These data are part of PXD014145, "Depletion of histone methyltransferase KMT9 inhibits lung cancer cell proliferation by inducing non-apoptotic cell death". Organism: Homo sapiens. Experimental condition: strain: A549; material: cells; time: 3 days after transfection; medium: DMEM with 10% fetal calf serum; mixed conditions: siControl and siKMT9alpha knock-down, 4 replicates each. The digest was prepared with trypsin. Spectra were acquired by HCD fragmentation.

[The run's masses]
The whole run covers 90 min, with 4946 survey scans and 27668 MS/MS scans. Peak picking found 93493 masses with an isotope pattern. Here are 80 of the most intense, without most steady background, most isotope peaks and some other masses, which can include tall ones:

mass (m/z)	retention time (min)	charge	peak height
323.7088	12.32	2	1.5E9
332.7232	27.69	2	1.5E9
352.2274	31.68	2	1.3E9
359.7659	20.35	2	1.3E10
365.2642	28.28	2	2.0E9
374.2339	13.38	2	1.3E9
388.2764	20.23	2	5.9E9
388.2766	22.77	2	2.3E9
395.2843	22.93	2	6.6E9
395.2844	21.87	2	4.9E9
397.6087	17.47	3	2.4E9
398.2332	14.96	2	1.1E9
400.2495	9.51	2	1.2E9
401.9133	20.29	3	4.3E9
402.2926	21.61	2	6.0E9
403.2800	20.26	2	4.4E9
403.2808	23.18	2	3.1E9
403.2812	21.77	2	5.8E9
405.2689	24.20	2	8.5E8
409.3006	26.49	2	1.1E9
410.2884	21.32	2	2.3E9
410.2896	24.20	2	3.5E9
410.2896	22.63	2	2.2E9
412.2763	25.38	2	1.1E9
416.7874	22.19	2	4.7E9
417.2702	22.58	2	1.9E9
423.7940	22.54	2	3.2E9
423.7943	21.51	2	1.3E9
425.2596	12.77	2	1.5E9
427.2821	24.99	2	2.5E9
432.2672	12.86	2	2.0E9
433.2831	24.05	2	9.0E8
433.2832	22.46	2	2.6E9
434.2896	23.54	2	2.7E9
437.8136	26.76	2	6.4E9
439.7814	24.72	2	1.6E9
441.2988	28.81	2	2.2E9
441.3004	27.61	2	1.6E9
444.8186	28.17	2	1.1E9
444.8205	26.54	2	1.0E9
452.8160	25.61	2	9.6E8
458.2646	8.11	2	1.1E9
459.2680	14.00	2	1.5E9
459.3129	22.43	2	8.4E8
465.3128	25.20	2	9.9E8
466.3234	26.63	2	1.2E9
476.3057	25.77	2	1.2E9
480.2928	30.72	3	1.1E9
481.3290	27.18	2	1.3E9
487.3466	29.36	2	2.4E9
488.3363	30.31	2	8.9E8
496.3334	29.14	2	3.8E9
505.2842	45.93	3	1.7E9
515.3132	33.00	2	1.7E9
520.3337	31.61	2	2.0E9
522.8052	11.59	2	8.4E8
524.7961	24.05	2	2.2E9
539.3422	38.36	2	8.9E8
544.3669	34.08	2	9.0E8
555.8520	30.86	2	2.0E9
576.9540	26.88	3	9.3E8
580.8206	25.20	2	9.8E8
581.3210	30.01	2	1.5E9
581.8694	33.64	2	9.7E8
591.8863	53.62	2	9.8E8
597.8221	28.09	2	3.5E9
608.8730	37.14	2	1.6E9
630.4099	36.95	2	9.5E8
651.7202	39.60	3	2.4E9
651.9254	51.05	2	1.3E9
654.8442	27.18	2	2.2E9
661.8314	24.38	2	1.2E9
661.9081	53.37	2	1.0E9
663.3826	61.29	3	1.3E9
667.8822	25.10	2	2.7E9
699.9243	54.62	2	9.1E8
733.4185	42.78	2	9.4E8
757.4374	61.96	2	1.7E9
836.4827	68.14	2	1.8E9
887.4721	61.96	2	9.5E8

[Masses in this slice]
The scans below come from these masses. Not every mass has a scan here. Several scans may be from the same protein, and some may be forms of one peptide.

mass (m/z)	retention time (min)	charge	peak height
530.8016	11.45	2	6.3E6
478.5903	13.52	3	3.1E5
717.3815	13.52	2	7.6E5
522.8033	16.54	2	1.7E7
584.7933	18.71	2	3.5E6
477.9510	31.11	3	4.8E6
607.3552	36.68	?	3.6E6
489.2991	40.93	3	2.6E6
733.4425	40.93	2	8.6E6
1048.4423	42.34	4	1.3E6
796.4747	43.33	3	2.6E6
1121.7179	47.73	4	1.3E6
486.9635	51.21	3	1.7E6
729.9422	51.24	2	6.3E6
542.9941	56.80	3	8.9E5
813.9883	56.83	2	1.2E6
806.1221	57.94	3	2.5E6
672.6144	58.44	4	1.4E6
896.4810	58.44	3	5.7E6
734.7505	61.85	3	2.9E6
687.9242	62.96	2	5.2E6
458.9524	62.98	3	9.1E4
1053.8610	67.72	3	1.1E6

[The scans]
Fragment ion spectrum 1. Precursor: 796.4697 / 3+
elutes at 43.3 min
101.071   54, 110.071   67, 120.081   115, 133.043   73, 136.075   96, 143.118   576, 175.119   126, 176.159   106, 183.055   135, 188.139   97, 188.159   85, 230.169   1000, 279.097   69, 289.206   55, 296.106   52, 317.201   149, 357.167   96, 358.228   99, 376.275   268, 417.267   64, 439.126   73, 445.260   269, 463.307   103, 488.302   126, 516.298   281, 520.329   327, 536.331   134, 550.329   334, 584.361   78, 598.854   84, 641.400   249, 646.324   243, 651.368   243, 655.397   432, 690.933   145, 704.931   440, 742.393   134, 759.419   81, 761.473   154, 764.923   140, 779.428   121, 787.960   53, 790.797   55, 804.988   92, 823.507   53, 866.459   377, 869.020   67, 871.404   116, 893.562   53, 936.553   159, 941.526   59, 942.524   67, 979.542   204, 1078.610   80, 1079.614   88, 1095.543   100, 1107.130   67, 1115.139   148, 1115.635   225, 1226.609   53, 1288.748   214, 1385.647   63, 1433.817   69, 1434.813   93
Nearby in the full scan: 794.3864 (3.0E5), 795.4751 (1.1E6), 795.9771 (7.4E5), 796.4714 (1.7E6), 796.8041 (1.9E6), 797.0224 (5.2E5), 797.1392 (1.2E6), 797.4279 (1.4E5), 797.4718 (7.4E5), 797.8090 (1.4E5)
Leading candidate: (tmt)-SQAPEK(tmt)PLVISQMGSK(tmt) - secure, 99%
Protein: RNA exonuclease 4 (REXO4, Q9GZR2)
What each peak is: 101.071 is immonium Q; 230.169 is intact tag; 289.206 is a1+; 317.201 is b1+; 376.275 is y1+; 417.267 is a2+; 445.260 is b2+; 463.307 is y2+; 488.302 is a3+; 516.298 is b3+; 520.329 is y3+; 550.329 is b6++; 584.361 is int. PEK(tmt); 598.854 is b7++; 651.368 is y4+; 655.397 is b8++; 704.931 is b9++; 742.393 is b5+; 761.473 is b10++; 779.428 is y5+; 790.797 is p-NH3+++; 804.988 is b11++; 823.507 is y11++; 866.459 is y6+; 869.020 is b12++; 893.562 is int. PEK(tmt)PLV; 936.553 is y13++; 979.542 is y7+; 1078.610 is y8+; 1079.614 is y8+ isotope; 1288.748 is y10+

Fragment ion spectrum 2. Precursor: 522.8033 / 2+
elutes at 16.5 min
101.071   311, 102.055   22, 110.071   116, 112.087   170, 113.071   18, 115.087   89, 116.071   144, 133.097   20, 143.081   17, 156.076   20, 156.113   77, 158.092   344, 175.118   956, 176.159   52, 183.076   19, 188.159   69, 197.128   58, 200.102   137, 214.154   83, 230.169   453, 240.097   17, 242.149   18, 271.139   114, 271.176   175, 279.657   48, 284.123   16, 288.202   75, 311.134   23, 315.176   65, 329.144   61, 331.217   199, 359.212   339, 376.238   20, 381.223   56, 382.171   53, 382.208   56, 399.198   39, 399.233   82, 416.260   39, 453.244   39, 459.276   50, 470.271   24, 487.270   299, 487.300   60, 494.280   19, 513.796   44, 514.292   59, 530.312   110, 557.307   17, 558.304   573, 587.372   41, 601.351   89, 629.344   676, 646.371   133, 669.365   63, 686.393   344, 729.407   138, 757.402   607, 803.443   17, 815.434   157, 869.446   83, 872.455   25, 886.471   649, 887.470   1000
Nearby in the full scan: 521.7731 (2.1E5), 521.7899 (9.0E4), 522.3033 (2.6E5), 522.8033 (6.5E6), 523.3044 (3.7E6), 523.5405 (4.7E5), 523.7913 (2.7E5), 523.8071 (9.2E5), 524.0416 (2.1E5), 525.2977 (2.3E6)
Leading candidate: (tmt)-EQAAQLR - favoured, 80%; else (tmt)-EQAAQIR - outside chance, 15%
The I/L forms fit the peaks equally well.
Protein: Replication factor C subunit 3 (RFC3, P40938) (or a close relative)
What each peak is for the first candidate: 101.071 is immonium Q; 102.055 is immonium E; 112.087 is immonium R-NH3; 115.087 is int. AA-CO; 143.081 is int. AA; 158.092 is y1-NH3+; 175.118 is y1+; 200.102 is int. QA; 214.154 is int. QL-CO; 230.169 is intact tag; 242.149 is int. QL; 271.139 is int. QAA; 271.176 is y2-NH3+; 288.202 is y2+; 331.217 is a1+; 359.212 is b1+; 399.198 is int. QAAQ; 399.233 is y3-NH3+; 416.260 is y3+; 459.276 is a2+; 470.271 is y4-NH3+; 487.270 is b2+; 487.300 is y4+; 513.796 is p-H2O++; 514.292 is p-NH3++; 530.312 is a3+; 558.304 is b3+; 601.351 is a4+; 629.344 is b4+; 669.365 is y6-NH3+; 686.393 is y6+; 729.407 is a5+; 757.402 is b5+

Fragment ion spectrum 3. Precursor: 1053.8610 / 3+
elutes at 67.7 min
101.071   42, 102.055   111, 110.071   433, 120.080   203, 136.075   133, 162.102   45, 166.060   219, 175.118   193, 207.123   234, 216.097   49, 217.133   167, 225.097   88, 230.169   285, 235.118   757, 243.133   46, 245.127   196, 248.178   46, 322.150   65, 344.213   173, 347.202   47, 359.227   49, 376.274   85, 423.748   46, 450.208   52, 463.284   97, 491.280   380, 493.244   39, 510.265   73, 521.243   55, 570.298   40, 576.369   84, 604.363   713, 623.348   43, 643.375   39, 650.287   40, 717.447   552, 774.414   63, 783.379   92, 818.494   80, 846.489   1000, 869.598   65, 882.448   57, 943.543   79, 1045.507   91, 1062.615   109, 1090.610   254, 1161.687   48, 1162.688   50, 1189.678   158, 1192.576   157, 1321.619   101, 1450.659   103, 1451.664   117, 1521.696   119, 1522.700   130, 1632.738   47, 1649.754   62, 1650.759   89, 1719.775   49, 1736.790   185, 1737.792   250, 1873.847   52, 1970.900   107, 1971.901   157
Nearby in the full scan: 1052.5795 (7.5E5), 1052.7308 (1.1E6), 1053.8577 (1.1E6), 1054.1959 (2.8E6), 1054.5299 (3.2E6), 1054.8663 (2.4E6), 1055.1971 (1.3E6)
Leading candidate: (tmt)-NFLIEPFVPHSQAEEFYVC(cam)IYATR - secure, 99%
Protein: ATP-citrate synthase (ACLY, P53396)
What each peak is: 101.071 is immonium Q; 102.055 is immonium E; 110.071 is immonium H; 120.080 is immonium F; 136.075 is immonium Y; 175.118 is y1+; 207.123 is int. PH-CO; 216.097 is int. SQ; 217.133 is int. PF-CO; 225.097 is int. HS; 230.169 is intact tag; 235.118 is int. PH; 243.133 is int. IE; 245.127 is int. PF; 322.150 is int. PHS; 344.213 is b1+; 347.202 is y3+; 450.208 is int. PHSQ; 463.284 is a2+; 491.280 is b2+; 510.265 is y4+; 521.243 is int. PHSQA; 576.369 is a3+; 604.363 is b3+; 623.348 is y5+; 650.287 is int. PHSQAE; 717.447 is b4+; 783.379 is y6+; 818.494 is a5+; 846.489 is b5+; 882.448 is y7+; 943.543 is b6+; 1045.507 is y8+; 1062.615 is a7+; 1090.610 is b7+; 1161.687 is a8+; 1162.688 is a8+ isotope; 1189.678 is b8+; 1192.576 is y9+; 1321.619 is y10+; 1450.659 is y11+; 1451.664 is y11+ isotope; 1521.696 is y12+; 1522.700 is y12+ isotope; 1632.738 is y13-NH3+; 1649.754 is y13+; 1650.759 is y13+ isotope; 1719.775 is y14-NH3+; 1736.790 is y14+; 1737.792 is y14+ isotope; 1873.847 is y15+; 1970.900 is y16+; 1971.901 is y16+ isotope

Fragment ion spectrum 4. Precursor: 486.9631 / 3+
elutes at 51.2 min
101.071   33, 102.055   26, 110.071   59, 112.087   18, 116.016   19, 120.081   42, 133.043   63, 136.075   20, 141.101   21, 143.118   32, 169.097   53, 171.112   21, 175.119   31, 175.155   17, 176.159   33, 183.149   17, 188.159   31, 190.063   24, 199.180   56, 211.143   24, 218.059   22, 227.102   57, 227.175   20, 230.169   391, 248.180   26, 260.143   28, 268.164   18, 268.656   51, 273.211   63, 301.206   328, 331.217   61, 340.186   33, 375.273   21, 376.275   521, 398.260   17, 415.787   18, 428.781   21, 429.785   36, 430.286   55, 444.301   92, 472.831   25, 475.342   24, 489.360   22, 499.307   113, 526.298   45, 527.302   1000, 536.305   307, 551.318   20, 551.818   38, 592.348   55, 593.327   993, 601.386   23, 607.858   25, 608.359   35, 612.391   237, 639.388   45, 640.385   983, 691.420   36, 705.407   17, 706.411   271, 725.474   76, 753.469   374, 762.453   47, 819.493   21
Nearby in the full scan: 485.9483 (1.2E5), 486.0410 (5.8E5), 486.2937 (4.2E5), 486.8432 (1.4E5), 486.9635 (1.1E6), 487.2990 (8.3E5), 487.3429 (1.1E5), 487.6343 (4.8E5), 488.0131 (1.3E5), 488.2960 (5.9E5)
Leading candidate: (tmt)-APEILLGC(cam)K(tmt) - secure, 99%
Protein: Cyclin-dependent kinase 2 (CDK2, P24941)
What each peak is: 102.055 is immonium E; 133.043 is immonium C(cam); 143.118 is int. LG-CO; 171.112 is int. LG; 190.063 is int. GC(cam)-CO; 199.180 is int. IL-CO; 218.059 is int. GC(cam); 227.102 is int. PE; 227.175 is int. IL; 230.169 is intact tag; 260.143 is y2-NH3++; 268.656 is y2++; 273.211 is a1+; 301.206 is b1+; 340.186 is int. PEI; 376.275 is y1+; 398.260 is b2+; 499.307 is a3+; 527.302 is b3+; 536.305 is y2+; 593.327 is y3+; 612.391 is a4+; 640.385 is b4+; 706.411 is y4+; 725.474 is a5+; 753.469 is b5+; 819.493 is y5+

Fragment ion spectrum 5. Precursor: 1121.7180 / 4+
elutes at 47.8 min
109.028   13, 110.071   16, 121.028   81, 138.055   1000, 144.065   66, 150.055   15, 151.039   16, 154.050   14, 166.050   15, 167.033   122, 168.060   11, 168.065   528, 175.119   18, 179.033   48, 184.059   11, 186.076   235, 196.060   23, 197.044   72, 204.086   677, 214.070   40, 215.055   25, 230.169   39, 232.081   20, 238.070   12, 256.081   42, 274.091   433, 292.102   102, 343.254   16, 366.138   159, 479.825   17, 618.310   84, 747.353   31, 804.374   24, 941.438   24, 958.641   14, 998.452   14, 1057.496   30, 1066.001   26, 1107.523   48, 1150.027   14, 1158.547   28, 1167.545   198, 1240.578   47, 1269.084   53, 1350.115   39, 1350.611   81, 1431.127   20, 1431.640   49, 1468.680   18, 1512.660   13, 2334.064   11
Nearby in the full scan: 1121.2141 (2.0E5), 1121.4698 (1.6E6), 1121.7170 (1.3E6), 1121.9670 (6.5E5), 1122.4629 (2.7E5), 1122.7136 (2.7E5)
Leading candidate: (tmt)-LC(cam)DEGHGLEVEIN(HexNAc4Hex5Fuc1NeuAc2)C(cam)TR isolated at M+2 - probable, 90%
Protein: Tumor necrosis factor receptor superfamily member 6 (FAS, P25445)
What each peak is: 110.071 is immonium H; 138.055 is oxonium HexNAc fragment; 144.065 is oxonium HexNAc fragment; 168.065 is oxonium HexNAc-2H2O; 175.119 is y1+; 186.076 is oxonium HexNAc-H2O; 204.086 is oxonium HexNAc; 230.169 is intact tag; 274.091 is oxonium NeuAc-H2O; 292.102 is oxonium NeuAc; 343.254 is b1+; 366.138 is oxonium HexHexNAc; 618.310 is b3+; 747.353 is b4+; 804.374 is b5+; 941.438 is b6+; 998.452 is b7+; 1066.001 is Y0++; 1167.545 is Y1++; 1240.578 is b9+; 1269.084 is Y2++; 1350.115 is Y3++; 1350.611 is Y3++ isotope; 1431.127 is Y4++; 1431.640 is Y4++ isotope; 1468.680 is b11+

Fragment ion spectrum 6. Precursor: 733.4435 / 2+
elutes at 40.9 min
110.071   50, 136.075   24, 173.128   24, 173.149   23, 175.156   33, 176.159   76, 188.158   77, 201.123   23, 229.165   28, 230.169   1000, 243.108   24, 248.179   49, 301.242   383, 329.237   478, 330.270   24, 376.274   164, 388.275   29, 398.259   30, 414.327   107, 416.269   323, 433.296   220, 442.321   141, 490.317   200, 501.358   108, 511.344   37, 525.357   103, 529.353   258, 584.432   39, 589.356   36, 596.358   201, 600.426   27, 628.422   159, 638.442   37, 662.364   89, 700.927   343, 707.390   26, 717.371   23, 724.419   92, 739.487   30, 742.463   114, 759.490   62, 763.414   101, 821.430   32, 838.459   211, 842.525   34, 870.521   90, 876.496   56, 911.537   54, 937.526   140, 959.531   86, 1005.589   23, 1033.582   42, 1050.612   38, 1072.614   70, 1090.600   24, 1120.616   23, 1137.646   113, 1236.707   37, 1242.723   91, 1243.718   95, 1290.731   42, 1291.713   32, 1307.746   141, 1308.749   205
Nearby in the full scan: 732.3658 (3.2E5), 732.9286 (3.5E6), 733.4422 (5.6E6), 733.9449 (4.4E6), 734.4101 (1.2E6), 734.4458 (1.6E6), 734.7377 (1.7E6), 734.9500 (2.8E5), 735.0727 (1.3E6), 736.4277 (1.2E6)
Leading candidate: (tmt)-VSIVNQYGK(tmt) - secure, 99%
Protein: RNA exonuclease 4 (REXO4, Q9GZR2)
What each peak is: 136.075 is immonium Y; 173.128 is int. SI-CO; 201.123 is int. SI; 230.169 is intact tag; 243.108 is int. NQ; 301.242 is a1+; 329.237 is b1+; 376.274 is y1+; 388.275 is a2+; 398.259 is b2-H2O+; 416.269 is b2+; 433.296 is y2+; 501.358 is a3+; 511.344 is b3-H2O+; 529.353 is b3+; 596.358 is y3+; 600.426 is a4+; 628.422 is b4+; 707.390 is y4-NH3+; 724.419 is y4+; 742.463 is b5+; 821.430 is y5-NH3+; 838.459 is y5+; 842.525 is a6+; 870.521 is b6+; 937.526 is y6+; 1005.589 is a7+; 1033.582 is b7+; 1050.612 is y7+; 1090.600 is b8+; 1120.616 is y8-NH3+; 1137.646 is y8+

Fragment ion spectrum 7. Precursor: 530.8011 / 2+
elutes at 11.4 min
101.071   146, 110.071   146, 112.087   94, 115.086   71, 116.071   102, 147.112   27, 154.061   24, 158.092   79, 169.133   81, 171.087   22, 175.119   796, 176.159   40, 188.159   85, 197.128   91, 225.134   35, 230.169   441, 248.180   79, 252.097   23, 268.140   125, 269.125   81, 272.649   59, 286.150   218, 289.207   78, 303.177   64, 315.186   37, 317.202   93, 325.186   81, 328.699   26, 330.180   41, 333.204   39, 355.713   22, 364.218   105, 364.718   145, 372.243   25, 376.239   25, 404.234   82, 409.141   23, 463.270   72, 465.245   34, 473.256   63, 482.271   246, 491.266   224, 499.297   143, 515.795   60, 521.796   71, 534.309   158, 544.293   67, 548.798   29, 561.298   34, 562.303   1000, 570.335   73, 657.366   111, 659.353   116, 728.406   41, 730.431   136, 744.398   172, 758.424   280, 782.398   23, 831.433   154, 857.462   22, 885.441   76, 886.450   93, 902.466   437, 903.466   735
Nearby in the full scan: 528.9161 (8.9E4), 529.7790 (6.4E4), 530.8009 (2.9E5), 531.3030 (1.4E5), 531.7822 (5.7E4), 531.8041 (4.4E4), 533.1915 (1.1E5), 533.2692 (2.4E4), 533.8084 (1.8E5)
Leading candidate: (tmt)-SSSAPVQR - secure, 99%
Protein: Inactive tyrosine-protein kinase transmembrane receptor ROR1 (ROR1, Q01973)
What each peak is: 101.071 is immonium Q; 112.087 is immonium R-NH3; 158.092 is y1-NH3+; 169.133 is int. PV-CO; 175.119 is y1+; 197.128 is int. PV; 230.169 is intact tag; 286.150 is y2-NH3+; 289.207 is a1+; 303.177 is y2+; 317.202 is b1+; 325.186 is int. PVQ; 376.239 is a2+; 404.234 is b2+; 463.270 is a3+; 473.256 is b3-H2O+; 482.271 is y4-NH3+; 491.266 is b3+; 499.297 is y4+; 521.796 is p-H2O++; 534.309 is a4+; 544.293 is b4-H2O+; 562.303 is b4+; 570.335 is y5+; 657.366 is y6+; 659.353 is b5+; 730.431 is a6+; 744.398 is y7+; 758.424 is b6+

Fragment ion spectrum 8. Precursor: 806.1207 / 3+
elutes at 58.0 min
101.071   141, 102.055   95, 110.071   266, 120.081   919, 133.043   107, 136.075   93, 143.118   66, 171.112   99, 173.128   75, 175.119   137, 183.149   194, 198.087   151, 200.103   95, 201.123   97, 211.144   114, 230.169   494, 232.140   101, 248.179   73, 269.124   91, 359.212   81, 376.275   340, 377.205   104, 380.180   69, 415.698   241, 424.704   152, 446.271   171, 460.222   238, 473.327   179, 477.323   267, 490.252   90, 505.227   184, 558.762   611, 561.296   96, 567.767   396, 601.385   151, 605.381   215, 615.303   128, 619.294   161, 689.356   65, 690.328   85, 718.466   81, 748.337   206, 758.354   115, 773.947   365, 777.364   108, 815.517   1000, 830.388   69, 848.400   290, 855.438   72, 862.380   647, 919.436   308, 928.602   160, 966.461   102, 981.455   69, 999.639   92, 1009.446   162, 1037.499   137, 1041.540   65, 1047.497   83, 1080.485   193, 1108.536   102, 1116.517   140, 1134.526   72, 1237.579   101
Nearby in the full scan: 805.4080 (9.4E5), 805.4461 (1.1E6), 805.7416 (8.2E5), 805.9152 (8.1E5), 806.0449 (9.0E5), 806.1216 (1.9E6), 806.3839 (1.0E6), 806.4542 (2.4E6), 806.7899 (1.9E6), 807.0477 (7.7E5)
Leading candidate: (tmt)-M(ox)PSESAAQSLAVALPLQTK(tmt) - secure, 99%
Protein: Pleiotropic regulator 1 (PLRG1, O43660)
What each peak is: 101.071 is immonium Q; 102.055 is immonium E; 230.169 is intact tag; 376.275 is y1+; 377.205 is b1+; 477.323 is y2+; 605.381 is y3+; 690.328 is b4+; 718.466 is y4+; 777.364 is b5+; 815.517 is y5+; 830.388 is b6-H2O+; 848.400 is b6+; 855.438 is b7-CH4SO+; 919.436 is b7+; 928.602 is y6+; 999.639 is y7+; 1047.497 is b8+; 1116.517 is b9-H2O+; 1134.526 is b9+

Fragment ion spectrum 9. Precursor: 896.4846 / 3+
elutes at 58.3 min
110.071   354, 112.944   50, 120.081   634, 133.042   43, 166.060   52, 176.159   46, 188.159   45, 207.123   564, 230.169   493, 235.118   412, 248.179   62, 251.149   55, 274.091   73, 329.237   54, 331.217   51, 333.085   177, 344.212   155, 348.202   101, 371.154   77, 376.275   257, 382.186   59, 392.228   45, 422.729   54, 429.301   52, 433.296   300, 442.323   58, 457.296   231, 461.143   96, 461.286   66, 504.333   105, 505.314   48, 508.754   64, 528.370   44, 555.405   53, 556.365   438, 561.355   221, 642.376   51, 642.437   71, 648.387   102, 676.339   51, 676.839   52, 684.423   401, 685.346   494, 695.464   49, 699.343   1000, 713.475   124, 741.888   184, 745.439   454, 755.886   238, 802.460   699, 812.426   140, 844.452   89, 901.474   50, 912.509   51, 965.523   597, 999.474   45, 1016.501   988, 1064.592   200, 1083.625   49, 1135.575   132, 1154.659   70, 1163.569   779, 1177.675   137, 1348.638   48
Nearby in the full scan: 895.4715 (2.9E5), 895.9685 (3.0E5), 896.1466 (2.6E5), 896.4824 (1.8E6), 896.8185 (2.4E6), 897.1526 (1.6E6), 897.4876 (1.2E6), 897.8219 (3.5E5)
Leading candidate: (tmt)-NLVQC(cam)GDFPHLLVYGPSGAGK(tmt) - secure, 99%
Protein: Replication factor C subunit 3 (RFC3, P40938)
What each peak is: 110.071 is immonium H; 120.081 is immonium F; 133.042 is immonium C(cam); 207.123 is int. PH-CO; 230.169 is intact tag; 235.118 is int. PH; 251.149 is int. HL; 333.085 is int. C(cam)GD; 344.212 is b1+; 348.202 is int. PHL; 376.275 is y1+; 382.186 is int. FPH; 429.301 is a2+; 433.296 is y2+; 457.296 is b2+; 461.143 is int. QC(cam)GD; 461.286 is int. PHLL; 504.333 is y3+; 528.370 is a3+; 556.365 is b3+; 561.355 is y4+; 648.387 is y5+; 684.423 is b4+; 699.343 is b10++; 745.439 is y6+; 755.886 is b11++; 802.460 is y7+; 812.426 is b12++; 844.452 is b5+; 901.474 is b6+; 965.523 is y8+; 999.474 is b7-NH3+; 1016.501 is b7+; 1064.592 is y9+; 1135.575 is a8+; 1163.569 is b8+; 1177.675 is y10+

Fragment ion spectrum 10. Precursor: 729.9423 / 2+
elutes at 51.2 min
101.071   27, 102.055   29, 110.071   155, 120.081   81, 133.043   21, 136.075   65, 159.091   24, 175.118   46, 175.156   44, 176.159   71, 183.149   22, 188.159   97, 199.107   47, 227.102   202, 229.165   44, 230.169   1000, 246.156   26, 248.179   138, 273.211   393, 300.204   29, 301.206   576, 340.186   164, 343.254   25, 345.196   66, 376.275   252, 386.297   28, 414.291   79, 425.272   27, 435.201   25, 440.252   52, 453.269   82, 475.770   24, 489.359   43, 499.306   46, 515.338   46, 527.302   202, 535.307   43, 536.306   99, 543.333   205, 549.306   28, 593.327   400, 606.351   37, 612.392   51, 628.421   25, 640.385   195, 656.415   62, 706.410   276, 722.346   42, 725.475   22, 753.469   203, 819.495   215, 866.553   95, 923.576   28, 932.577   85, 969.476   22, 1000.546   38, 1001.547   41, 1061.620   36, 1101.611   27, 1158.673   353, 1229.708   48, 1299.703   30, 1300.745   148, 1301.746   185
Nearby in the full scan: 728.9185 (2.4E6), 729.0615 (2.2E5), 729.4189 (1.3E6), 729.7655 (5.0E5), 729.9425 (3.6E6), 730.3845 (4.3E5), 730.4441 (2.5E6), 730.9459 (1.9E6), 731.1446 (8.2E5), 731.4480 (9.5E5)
The same neutral mass as scan 4, at another charge and at about the same time. Shared peaks include scan 4's b3+, b4+, b5+, y1+, y2+, y3+, y4+ and y5+.
Leading candidate: (tmt)-APEILLGC(cam)K(tmt) - secure, 99%
Protein: Cyclin-dependent kinase 2 (CDK2, P24941)
What each peak is: 102.055 is immonium E; 133.043 is immonium C(cam); 199.107 is int. PE-CO; 227.102 is int. PE; 230.169 is intact tag; 273.211 is a1+; 301.206 is b1+; 340.186 is int. PEI; 345.196 is y4-NH3++; 376.275 is y1+; 453.269 is int. PEIL; 499.306 is a3+; 527.302 is b3+; 536.306 is y2+; 593.327 is y3+; 612.392 is a4+; 640.385 is b4+; 706.410 is y4+; 725.475 is a5+; 753.469 is b5+; 819.495 is y5+; 866.553 is b6+; 923.576 is b7+; 932.577 is y6+; 1061.620 is y7+; 1158.673 is y8+

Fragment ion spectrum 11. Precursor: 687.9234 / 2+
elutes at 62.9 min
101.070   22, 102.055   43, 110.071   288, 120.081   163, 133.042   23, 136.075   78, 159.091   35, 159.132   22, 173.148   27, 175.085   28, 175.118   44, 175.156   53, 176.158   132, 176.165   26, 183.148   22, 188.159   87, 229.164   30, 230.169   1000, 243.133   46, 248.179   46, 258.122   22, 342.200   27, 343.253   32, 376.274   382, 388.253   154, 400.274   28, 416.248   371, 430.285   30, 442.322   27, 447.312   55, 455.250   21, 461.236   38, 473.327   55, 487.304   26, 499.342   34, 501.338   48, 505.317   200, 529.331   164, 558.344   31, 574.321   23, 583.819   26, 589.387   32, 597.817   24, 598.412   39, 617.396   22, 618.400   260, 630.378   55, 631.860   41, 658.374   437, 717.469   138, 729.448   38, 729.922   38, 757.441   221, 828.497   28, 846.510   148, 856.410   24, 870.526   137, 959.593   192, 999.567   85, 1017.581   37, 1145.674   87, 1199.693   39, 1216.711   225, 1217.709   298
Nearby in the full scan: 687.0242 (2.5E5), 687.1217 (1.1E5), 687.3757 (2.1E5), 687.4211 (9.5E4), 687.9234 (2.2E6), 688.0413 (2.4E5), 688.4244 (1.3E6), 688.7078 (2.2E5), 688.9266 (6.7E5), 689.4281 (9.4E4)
Leading candidate: (tmt)-WLEVLEK(tmt) - secure, 99%
Protein: Golgi-associated PDZ and coiled-coil motif-containing protein (GOPC, Q9HD26)
What each peak is: 102.055 is immonium E; 159.091 is immonium W; 230.169 is intact tag; 243.133 is int. LE; 342.200 is int. LEV; 376.274 is y1+; 388.253 is a1+; 416.248 is b1+; 487.304 is y2-H2O+; 501.338 is a2+; 505.317 is y2+; 529.331 is b2+; 618.400 is y3+; 630.378 is a3+; 658.374 is b3+; 717.469 is y4+; 729.448 is a4+; 757.441 is b4+; 828.497 is y5-H2O+; 846.510 is y5+; 870.526 is b5+; 959.593 is y6+; 999.567 is b6+

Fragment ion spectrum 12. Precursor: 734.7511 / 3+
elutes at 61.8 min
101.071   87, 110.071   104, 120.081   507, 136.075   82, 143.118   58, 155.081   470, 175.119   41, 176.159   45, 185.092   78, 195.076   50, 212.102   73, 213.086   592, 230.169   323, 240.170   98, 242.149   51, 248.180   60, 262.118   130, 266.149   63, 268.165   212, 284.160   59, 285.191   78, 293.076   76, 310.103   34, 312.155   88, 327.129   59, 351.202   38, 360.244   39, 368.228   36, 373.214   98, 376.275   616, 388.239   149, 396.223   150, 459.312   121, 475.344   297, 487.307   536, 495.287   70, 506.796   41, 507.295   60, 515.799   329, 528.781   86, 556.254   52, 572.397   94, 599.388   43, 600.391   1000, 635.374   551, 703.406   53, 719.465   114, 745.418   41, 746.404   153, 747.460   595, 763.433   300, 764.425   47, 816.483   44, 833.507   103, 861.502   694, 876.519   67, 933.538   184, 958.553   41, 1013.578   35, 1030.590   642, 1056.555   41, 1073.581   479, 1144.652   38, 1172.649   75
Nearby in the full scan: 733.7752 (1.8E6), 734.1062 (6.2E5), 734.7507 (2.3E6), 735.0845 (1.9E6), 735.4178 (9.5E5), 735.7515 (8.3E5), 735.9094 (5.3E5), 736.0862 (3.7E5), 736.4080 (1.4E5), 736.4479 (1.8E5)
Leading candidate: (tmt)-GTVLFNPDVPGLQC(cam)VK(tmt) - secure, 99%
Protein: Nuclear receptor subfamily 0 group B member 1 (NR0B1, P51843)
What each peak is: 101.071 is immonium Q; 120.081 is immonium F; 155.081 is int. PG; 185.092 is int. PD-CO; 212.102 is int. NP; 213.086 is int. PD; 230.169 is intact tag; 242.149 is int. LQ; 262.118 is int. FN; 268.165 is int. PGL; 312.155 is int. PDV; 327.129 is int. NPD; 360.244 is a2+; 376.275 is y1+; 388.239 is b2+; 396.223 is int. PGLQ; 459.312 is a3+; 475.344 is y2+; 487.307 is b3+; 515.799 is y7++; 556.254 is int. PGLQC(cam); 572.397 is a4+; 600.391 is b4+; 635.374 is y3+; 719.465 is a5+; 745.418 is y4-H2O+; 746.404 is y4-NH3+; 747.460 is b5+; 763.433 is y4+; 833.507 is a6+; 861.502 is b6+; 876.519 is y5+; 933.538 is y6+; 958.553 is b7+; 1030.590 is y7+; 1056.555 is b8-NH3+; 1073.581 is b8+; 1144.652 is a9+; 1172.649 is b9+

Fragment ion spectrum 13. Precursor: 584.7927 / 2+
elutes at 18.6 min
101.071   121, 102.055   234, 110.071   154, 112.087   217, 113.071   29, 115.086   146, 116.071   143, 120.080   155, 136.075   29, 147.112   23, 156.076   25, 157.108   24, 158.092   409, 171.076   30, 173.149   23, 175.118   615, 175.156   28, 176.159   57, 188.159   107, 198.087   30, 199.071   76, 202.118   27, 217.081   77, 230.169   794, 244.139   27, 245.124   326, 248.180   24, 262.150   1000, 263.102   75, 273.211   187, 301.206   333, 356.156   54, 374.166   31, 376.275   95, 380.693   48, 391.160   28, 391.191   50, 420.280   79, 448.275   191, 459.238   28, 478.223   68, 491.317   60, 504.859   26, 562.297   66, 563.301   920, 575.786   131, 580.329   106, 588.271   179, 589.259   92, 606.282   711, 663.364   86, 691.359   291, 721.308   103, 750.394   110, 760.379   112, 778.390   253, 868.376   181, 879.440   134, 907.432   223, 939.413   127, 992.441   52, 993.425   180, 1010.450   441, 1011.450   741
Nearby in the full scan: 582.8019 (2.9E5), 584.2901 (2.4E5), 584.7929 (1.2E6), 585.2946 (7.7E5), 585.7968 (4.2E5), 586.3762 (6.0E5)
Leading candidate: (tmt)-AFDQSESR - secure, 99%
Protein: Pleiotropic regulator 1 (PLRG1, O43660)
What each peak is: 101.071 is immonium Q; 102.055 is immonium E; 112.087 is immonium R-NH3; 120.080 is immonium F; 157.108 is y1-H2O+; 158.092 is y1-NH3+; 175.118 is y1+; 199.071 is int. SE-H2O; 217.081 is int. SE; 230.169 is intact tag; 244.139 is y2-H2O+; 245.124 is y2-NH3+; 262.150 is y2+; 263.102 is int. FD; 273.211 is a1+; 301.206 is b1+; 374.166 is y3-NH3+; 391.160 is int. FDQ; 391.191 is y3+; 420.280 is a2+; 448.275 is b2+; 478.223 is y4+; 563.301 is b3+; 575.786 is p-H2O++; 588.271 is y5-H2O+; 589.259 is y5-NH3+; 606.282 is y5+; 663.364 is a4+; 691.359 is b4+; 721.308 is y6+; 750.394 is a5+; 760.379 is b5-H2O+; 778.390 is b5+; 868.376 is y7+; 879.440 is a6+; 907.432 is b6+

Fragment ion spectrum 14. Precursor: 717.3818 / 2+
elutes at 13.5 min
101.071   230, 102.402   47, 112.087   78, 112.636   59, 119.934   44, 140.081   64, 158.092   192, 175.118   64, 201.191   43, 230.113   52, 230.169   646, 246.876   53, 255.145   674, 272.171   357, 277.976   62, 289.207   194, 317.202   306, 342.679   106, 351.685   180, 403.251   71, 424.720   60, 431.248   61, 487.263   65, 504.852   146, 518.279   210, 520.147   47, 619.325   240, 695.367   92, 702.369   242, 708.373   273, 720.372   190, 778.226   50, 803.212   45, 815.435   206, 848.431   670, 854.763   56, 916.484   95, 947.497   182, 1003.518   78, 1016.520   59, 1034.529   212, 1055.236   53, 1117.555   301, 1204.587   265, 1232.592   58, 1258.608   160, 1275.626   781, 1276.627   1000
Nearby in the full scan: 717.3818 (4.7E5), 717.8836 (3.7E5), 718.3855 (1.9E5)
Leading candidate: (tmt)-SNSTTQVSQPR - secure, 99%
Protein: Centrosomal protein of 131 kDa (CEP131, Q9UPN4)
What each peak is: 101.071 is immonium Q; 112.087 is immonium R-NH3; 158.092 is y1-NH3+; 175.118 is y1+; 230.113 is int. TQ; 230.169 is intact tag; 255.145 is y2-NH3+; 272.171 is y2+; 289.207 is a1+; 317.202 is b1+; 403.251 is a2+; 431.248 is b2+; 487.263 is y4+; 518.279 is b3+; 619.325 is b4+; 702.369 is b5-H2O+; 708.373 is p-H2O++; 720.372 is b5+; 815.435 is y7+; 848.431 is b6+; 916.484 is y8+; 947.497 is b7+; 1003.518 is y9+; 1016.520 is b8-H2O+; 1034.529 is b8+; 1117.555 is y10+

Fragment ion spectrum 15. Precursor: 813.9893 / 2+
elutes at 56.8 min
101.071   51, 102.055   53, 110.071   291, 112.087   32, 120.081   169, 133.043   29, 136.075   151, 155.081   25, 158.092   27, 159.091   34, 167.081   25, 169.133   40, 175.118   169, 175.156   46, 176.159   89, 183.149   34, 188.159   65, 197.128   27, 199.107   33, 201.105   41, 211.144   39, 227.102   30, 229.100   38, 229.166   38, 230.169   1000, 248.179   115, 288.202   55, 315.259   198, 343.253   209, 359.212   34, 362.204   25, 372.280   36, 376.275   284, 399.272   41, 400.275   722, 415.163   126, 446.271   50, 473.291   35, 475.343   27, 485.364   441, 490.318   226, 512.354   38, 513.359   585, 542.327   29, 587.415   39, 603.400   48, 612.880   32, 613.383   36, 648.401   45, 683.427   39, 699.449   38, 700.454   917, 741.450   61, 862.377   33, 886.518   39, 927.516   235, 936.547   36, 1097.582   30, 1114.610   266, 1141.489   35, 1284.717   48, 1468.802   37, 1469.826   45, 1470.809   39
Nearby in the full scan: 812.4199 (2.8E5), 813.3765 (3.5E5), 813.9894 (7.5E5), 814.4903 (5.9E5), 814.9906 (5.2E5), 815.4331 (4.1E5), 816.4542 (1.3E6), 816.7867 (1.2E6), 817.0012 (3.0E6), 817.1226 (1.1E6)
Leading candidate: (tmt)-IGIPMADPINK(tmt) - secure, 99%
Protein: Inactive tyrosine-protein kinase transmembrane receptor ROR1 (ROR1, Q01973)
What each peak is: 183.149 is int. IP-CO; 201.105 is int. PM-CO; 211.144 is int. IP; 229.100 is int. PM; 230.169 is intact tag; 315.259 is a1+; 343.253 is b1+; 372.280 is a2+; 376.275 is y1+; 400.275 is b2+; 415.163 is int. PMAD; 473.291 is y2-NH3+; 485.364 is a3+; 490.318 is y2+; 513.359 is b3+; 603.400 is y3+; 683.427 is y4-NH3+; 700.454 is y4+; 741.450 is b5+; 886.518 is y6+; 927.516 is b7+; 1097.582 is y8-NH3+; 1114.610 is y8+; 1284.717 is y10+

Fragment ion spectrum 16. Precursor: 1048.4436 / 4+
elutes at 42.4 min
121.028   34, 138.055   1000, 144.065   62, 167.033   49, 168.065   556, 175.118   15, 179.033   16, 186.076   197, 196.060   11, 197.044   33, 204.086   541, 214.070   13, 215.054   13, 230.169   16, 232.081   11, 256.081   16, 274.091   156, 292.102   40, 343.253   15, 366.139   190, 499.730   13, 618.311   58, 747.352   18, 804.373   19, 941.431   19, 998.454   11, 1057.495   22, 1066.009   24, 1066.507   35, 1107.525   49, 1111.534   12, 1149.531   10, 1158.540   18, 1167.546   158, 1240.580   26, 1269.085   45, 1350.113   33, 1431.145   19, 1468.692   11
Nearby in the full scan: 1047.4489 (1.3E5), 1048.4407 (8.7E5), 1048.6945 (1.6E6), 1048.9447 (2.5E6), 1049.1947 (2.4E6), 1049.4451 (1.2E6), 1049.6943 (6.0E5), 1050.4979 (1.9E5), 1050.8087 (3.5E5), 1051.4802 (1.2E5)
Leading candidate: (tmt)-LC(cam)DEGHGLEVEIN(HexNAc4Hex5Fuc1NeuAc1)C(cam)TR - probable, 90%
Protein: Tumor necrosis factor receptor superfamily member 6 (FAS, P25445)
What each peak is: 138.055 is oxonium HexNAc fragment; 144.065 is oxonium HexNAc fragment; 168.065 is oxonium HexNAc-2H2O; 175.118 is y1+; 186.076 is oxonium HexNAc-H2O; 204.086 is oxonium HexNAc; 230.169 is intact tag; 274.091 is oxonium NeuAc-H2O; 292.102 is oxonium NeuAc; 343.253 is b1+; 366.139 is oxonium HexHexNAc; 499.730 is b7++; 618.311 is b3+; 747.352 is b4+; 804.373 is b5+; 941.431 is b6+; 998.454 is b7+; 1066.009 is Y0++; 1066.507 is Y0++ isotope; 1111.534 is b8+; 1167.546 is Y1++; 1240.580 is b9+; 1269.085 is Y2++; 1350.113 is Y3++; 1431.145 is Y4++; 1468.692 is b11+

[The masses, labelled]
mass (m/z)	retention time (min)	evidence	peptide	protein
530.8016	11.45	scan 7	(tmt)-SSSAPVQR	ROR1
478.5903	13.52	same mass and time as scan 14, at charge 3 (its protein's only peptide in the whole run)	(tmt)-SNSTTQVSQPR	CEP131 (rests on one peptide)
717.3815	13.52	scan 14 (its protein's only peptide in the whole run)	(tmt)-SNSTTQVSQPR	CEP131 (rests on one peptide)
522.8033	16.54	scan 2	(tmt)-EQAAQLR (I or L uncertain)	RFC3 (or a close relative)
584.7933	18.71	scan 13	(tmt)-AFDQSESR	PLRG1
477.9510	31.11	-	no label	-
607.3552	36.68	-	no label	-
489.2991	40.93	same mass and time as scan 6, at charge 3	(tmt)-VSIVNQYGK(tmt)	REXO4
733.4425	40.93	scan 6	(tmt)-VSIVNQYGK(tmt)	REXO4
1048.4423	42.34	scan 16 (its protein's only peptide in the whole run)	(tmt)-LC(cam)DEGHGLEVEIN(HexNAc4Hex5Fuc1NeuAc1)C(cam)TR	FAS (rests on one peptide)
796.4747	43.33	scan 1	(tmt)-SQAPEK(tmt)PLVISQMGSK(tmt)	REXO4
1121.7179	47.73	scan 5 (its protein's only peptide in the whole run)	(tmt)-LC(cam)DEGHGLEVEIN(HexNAc4Hex5Fuc1NeuAc2)C(cam)TR isolated at M+2	FAS (rests on one peptide)
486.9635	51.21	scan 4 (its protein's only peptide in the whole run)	(tmt)-APEILLGC(cam)K(tmt)	CDK2 (rests on one peptide)
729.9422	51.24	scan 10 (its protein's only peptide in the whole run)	(tmt)-APEILLGC(cam)K(tmt)	CDK2 (rests on one peptide)
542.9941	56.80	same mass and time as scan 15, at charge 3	(tmt)-IGIPMADPINK(tmt)	ROR1
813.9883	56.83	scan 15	(tmt)-IGIPMADPINK(tmt)	ROR1
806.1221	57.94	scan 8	(tmt)-M(ox)PSESAAQSLAVALPLQTK(tmt)	PLRG1
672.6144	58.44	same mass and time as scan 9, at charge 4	(tmt)-NLVQC(cam)GDFPHLLVYGPSGAGK(tmt)	RFC3
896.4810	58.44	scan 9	(tmt)-NLVQC(cam)GDFPHLLVYGPSGAGK(tmt)	RFC3
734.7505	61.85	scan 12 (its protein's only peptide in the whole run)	(tmt)-GTVLFNPDVPGLQC(cam)VK(tmt)	NR0B1 (rests on one peptide)
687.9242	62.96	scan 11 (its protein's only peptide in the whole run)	(tmt)-WLEVLEK(tmt)	GOPC (rests on one peptide)
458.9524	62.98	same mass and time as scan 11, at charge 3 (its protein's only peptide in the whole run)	(tmt)-WLEVLEK(tmt)	GOPC (rests on one peptide)
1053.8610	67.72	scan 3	(tmt)-NFLIEPFVPHSQAEEFYVC(cam)IYATR	ACLY

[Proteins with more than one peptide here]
- Scans 1 and 6: 2 peptides of RNA exonuclease 4 (REXO4, Q9GZR2). These scans cover residues 82-97 and 265-273 of its 422 residues.
- Scans 2 and 9: 2 peptides of Replication factor C subunit 3 (RFC3, P40938). These scans cover residues 21-48 of its 356 residues. 1 of the peptides could also come from a close relative.
- Scans 7 and 15: 2 peptides of Inactive tyrosine-protein kinase transmembrane receptor ROR1 (ROR1, Q01973). These scans cover residues 299-309 and 434-441 of its 937 residues.
- Scans 8 and 13: 2 peptides of Pleiotropic regulator 1 (PLRG1, O43660). These scans cover residues 117-135 and 469-476 of its 514 residues.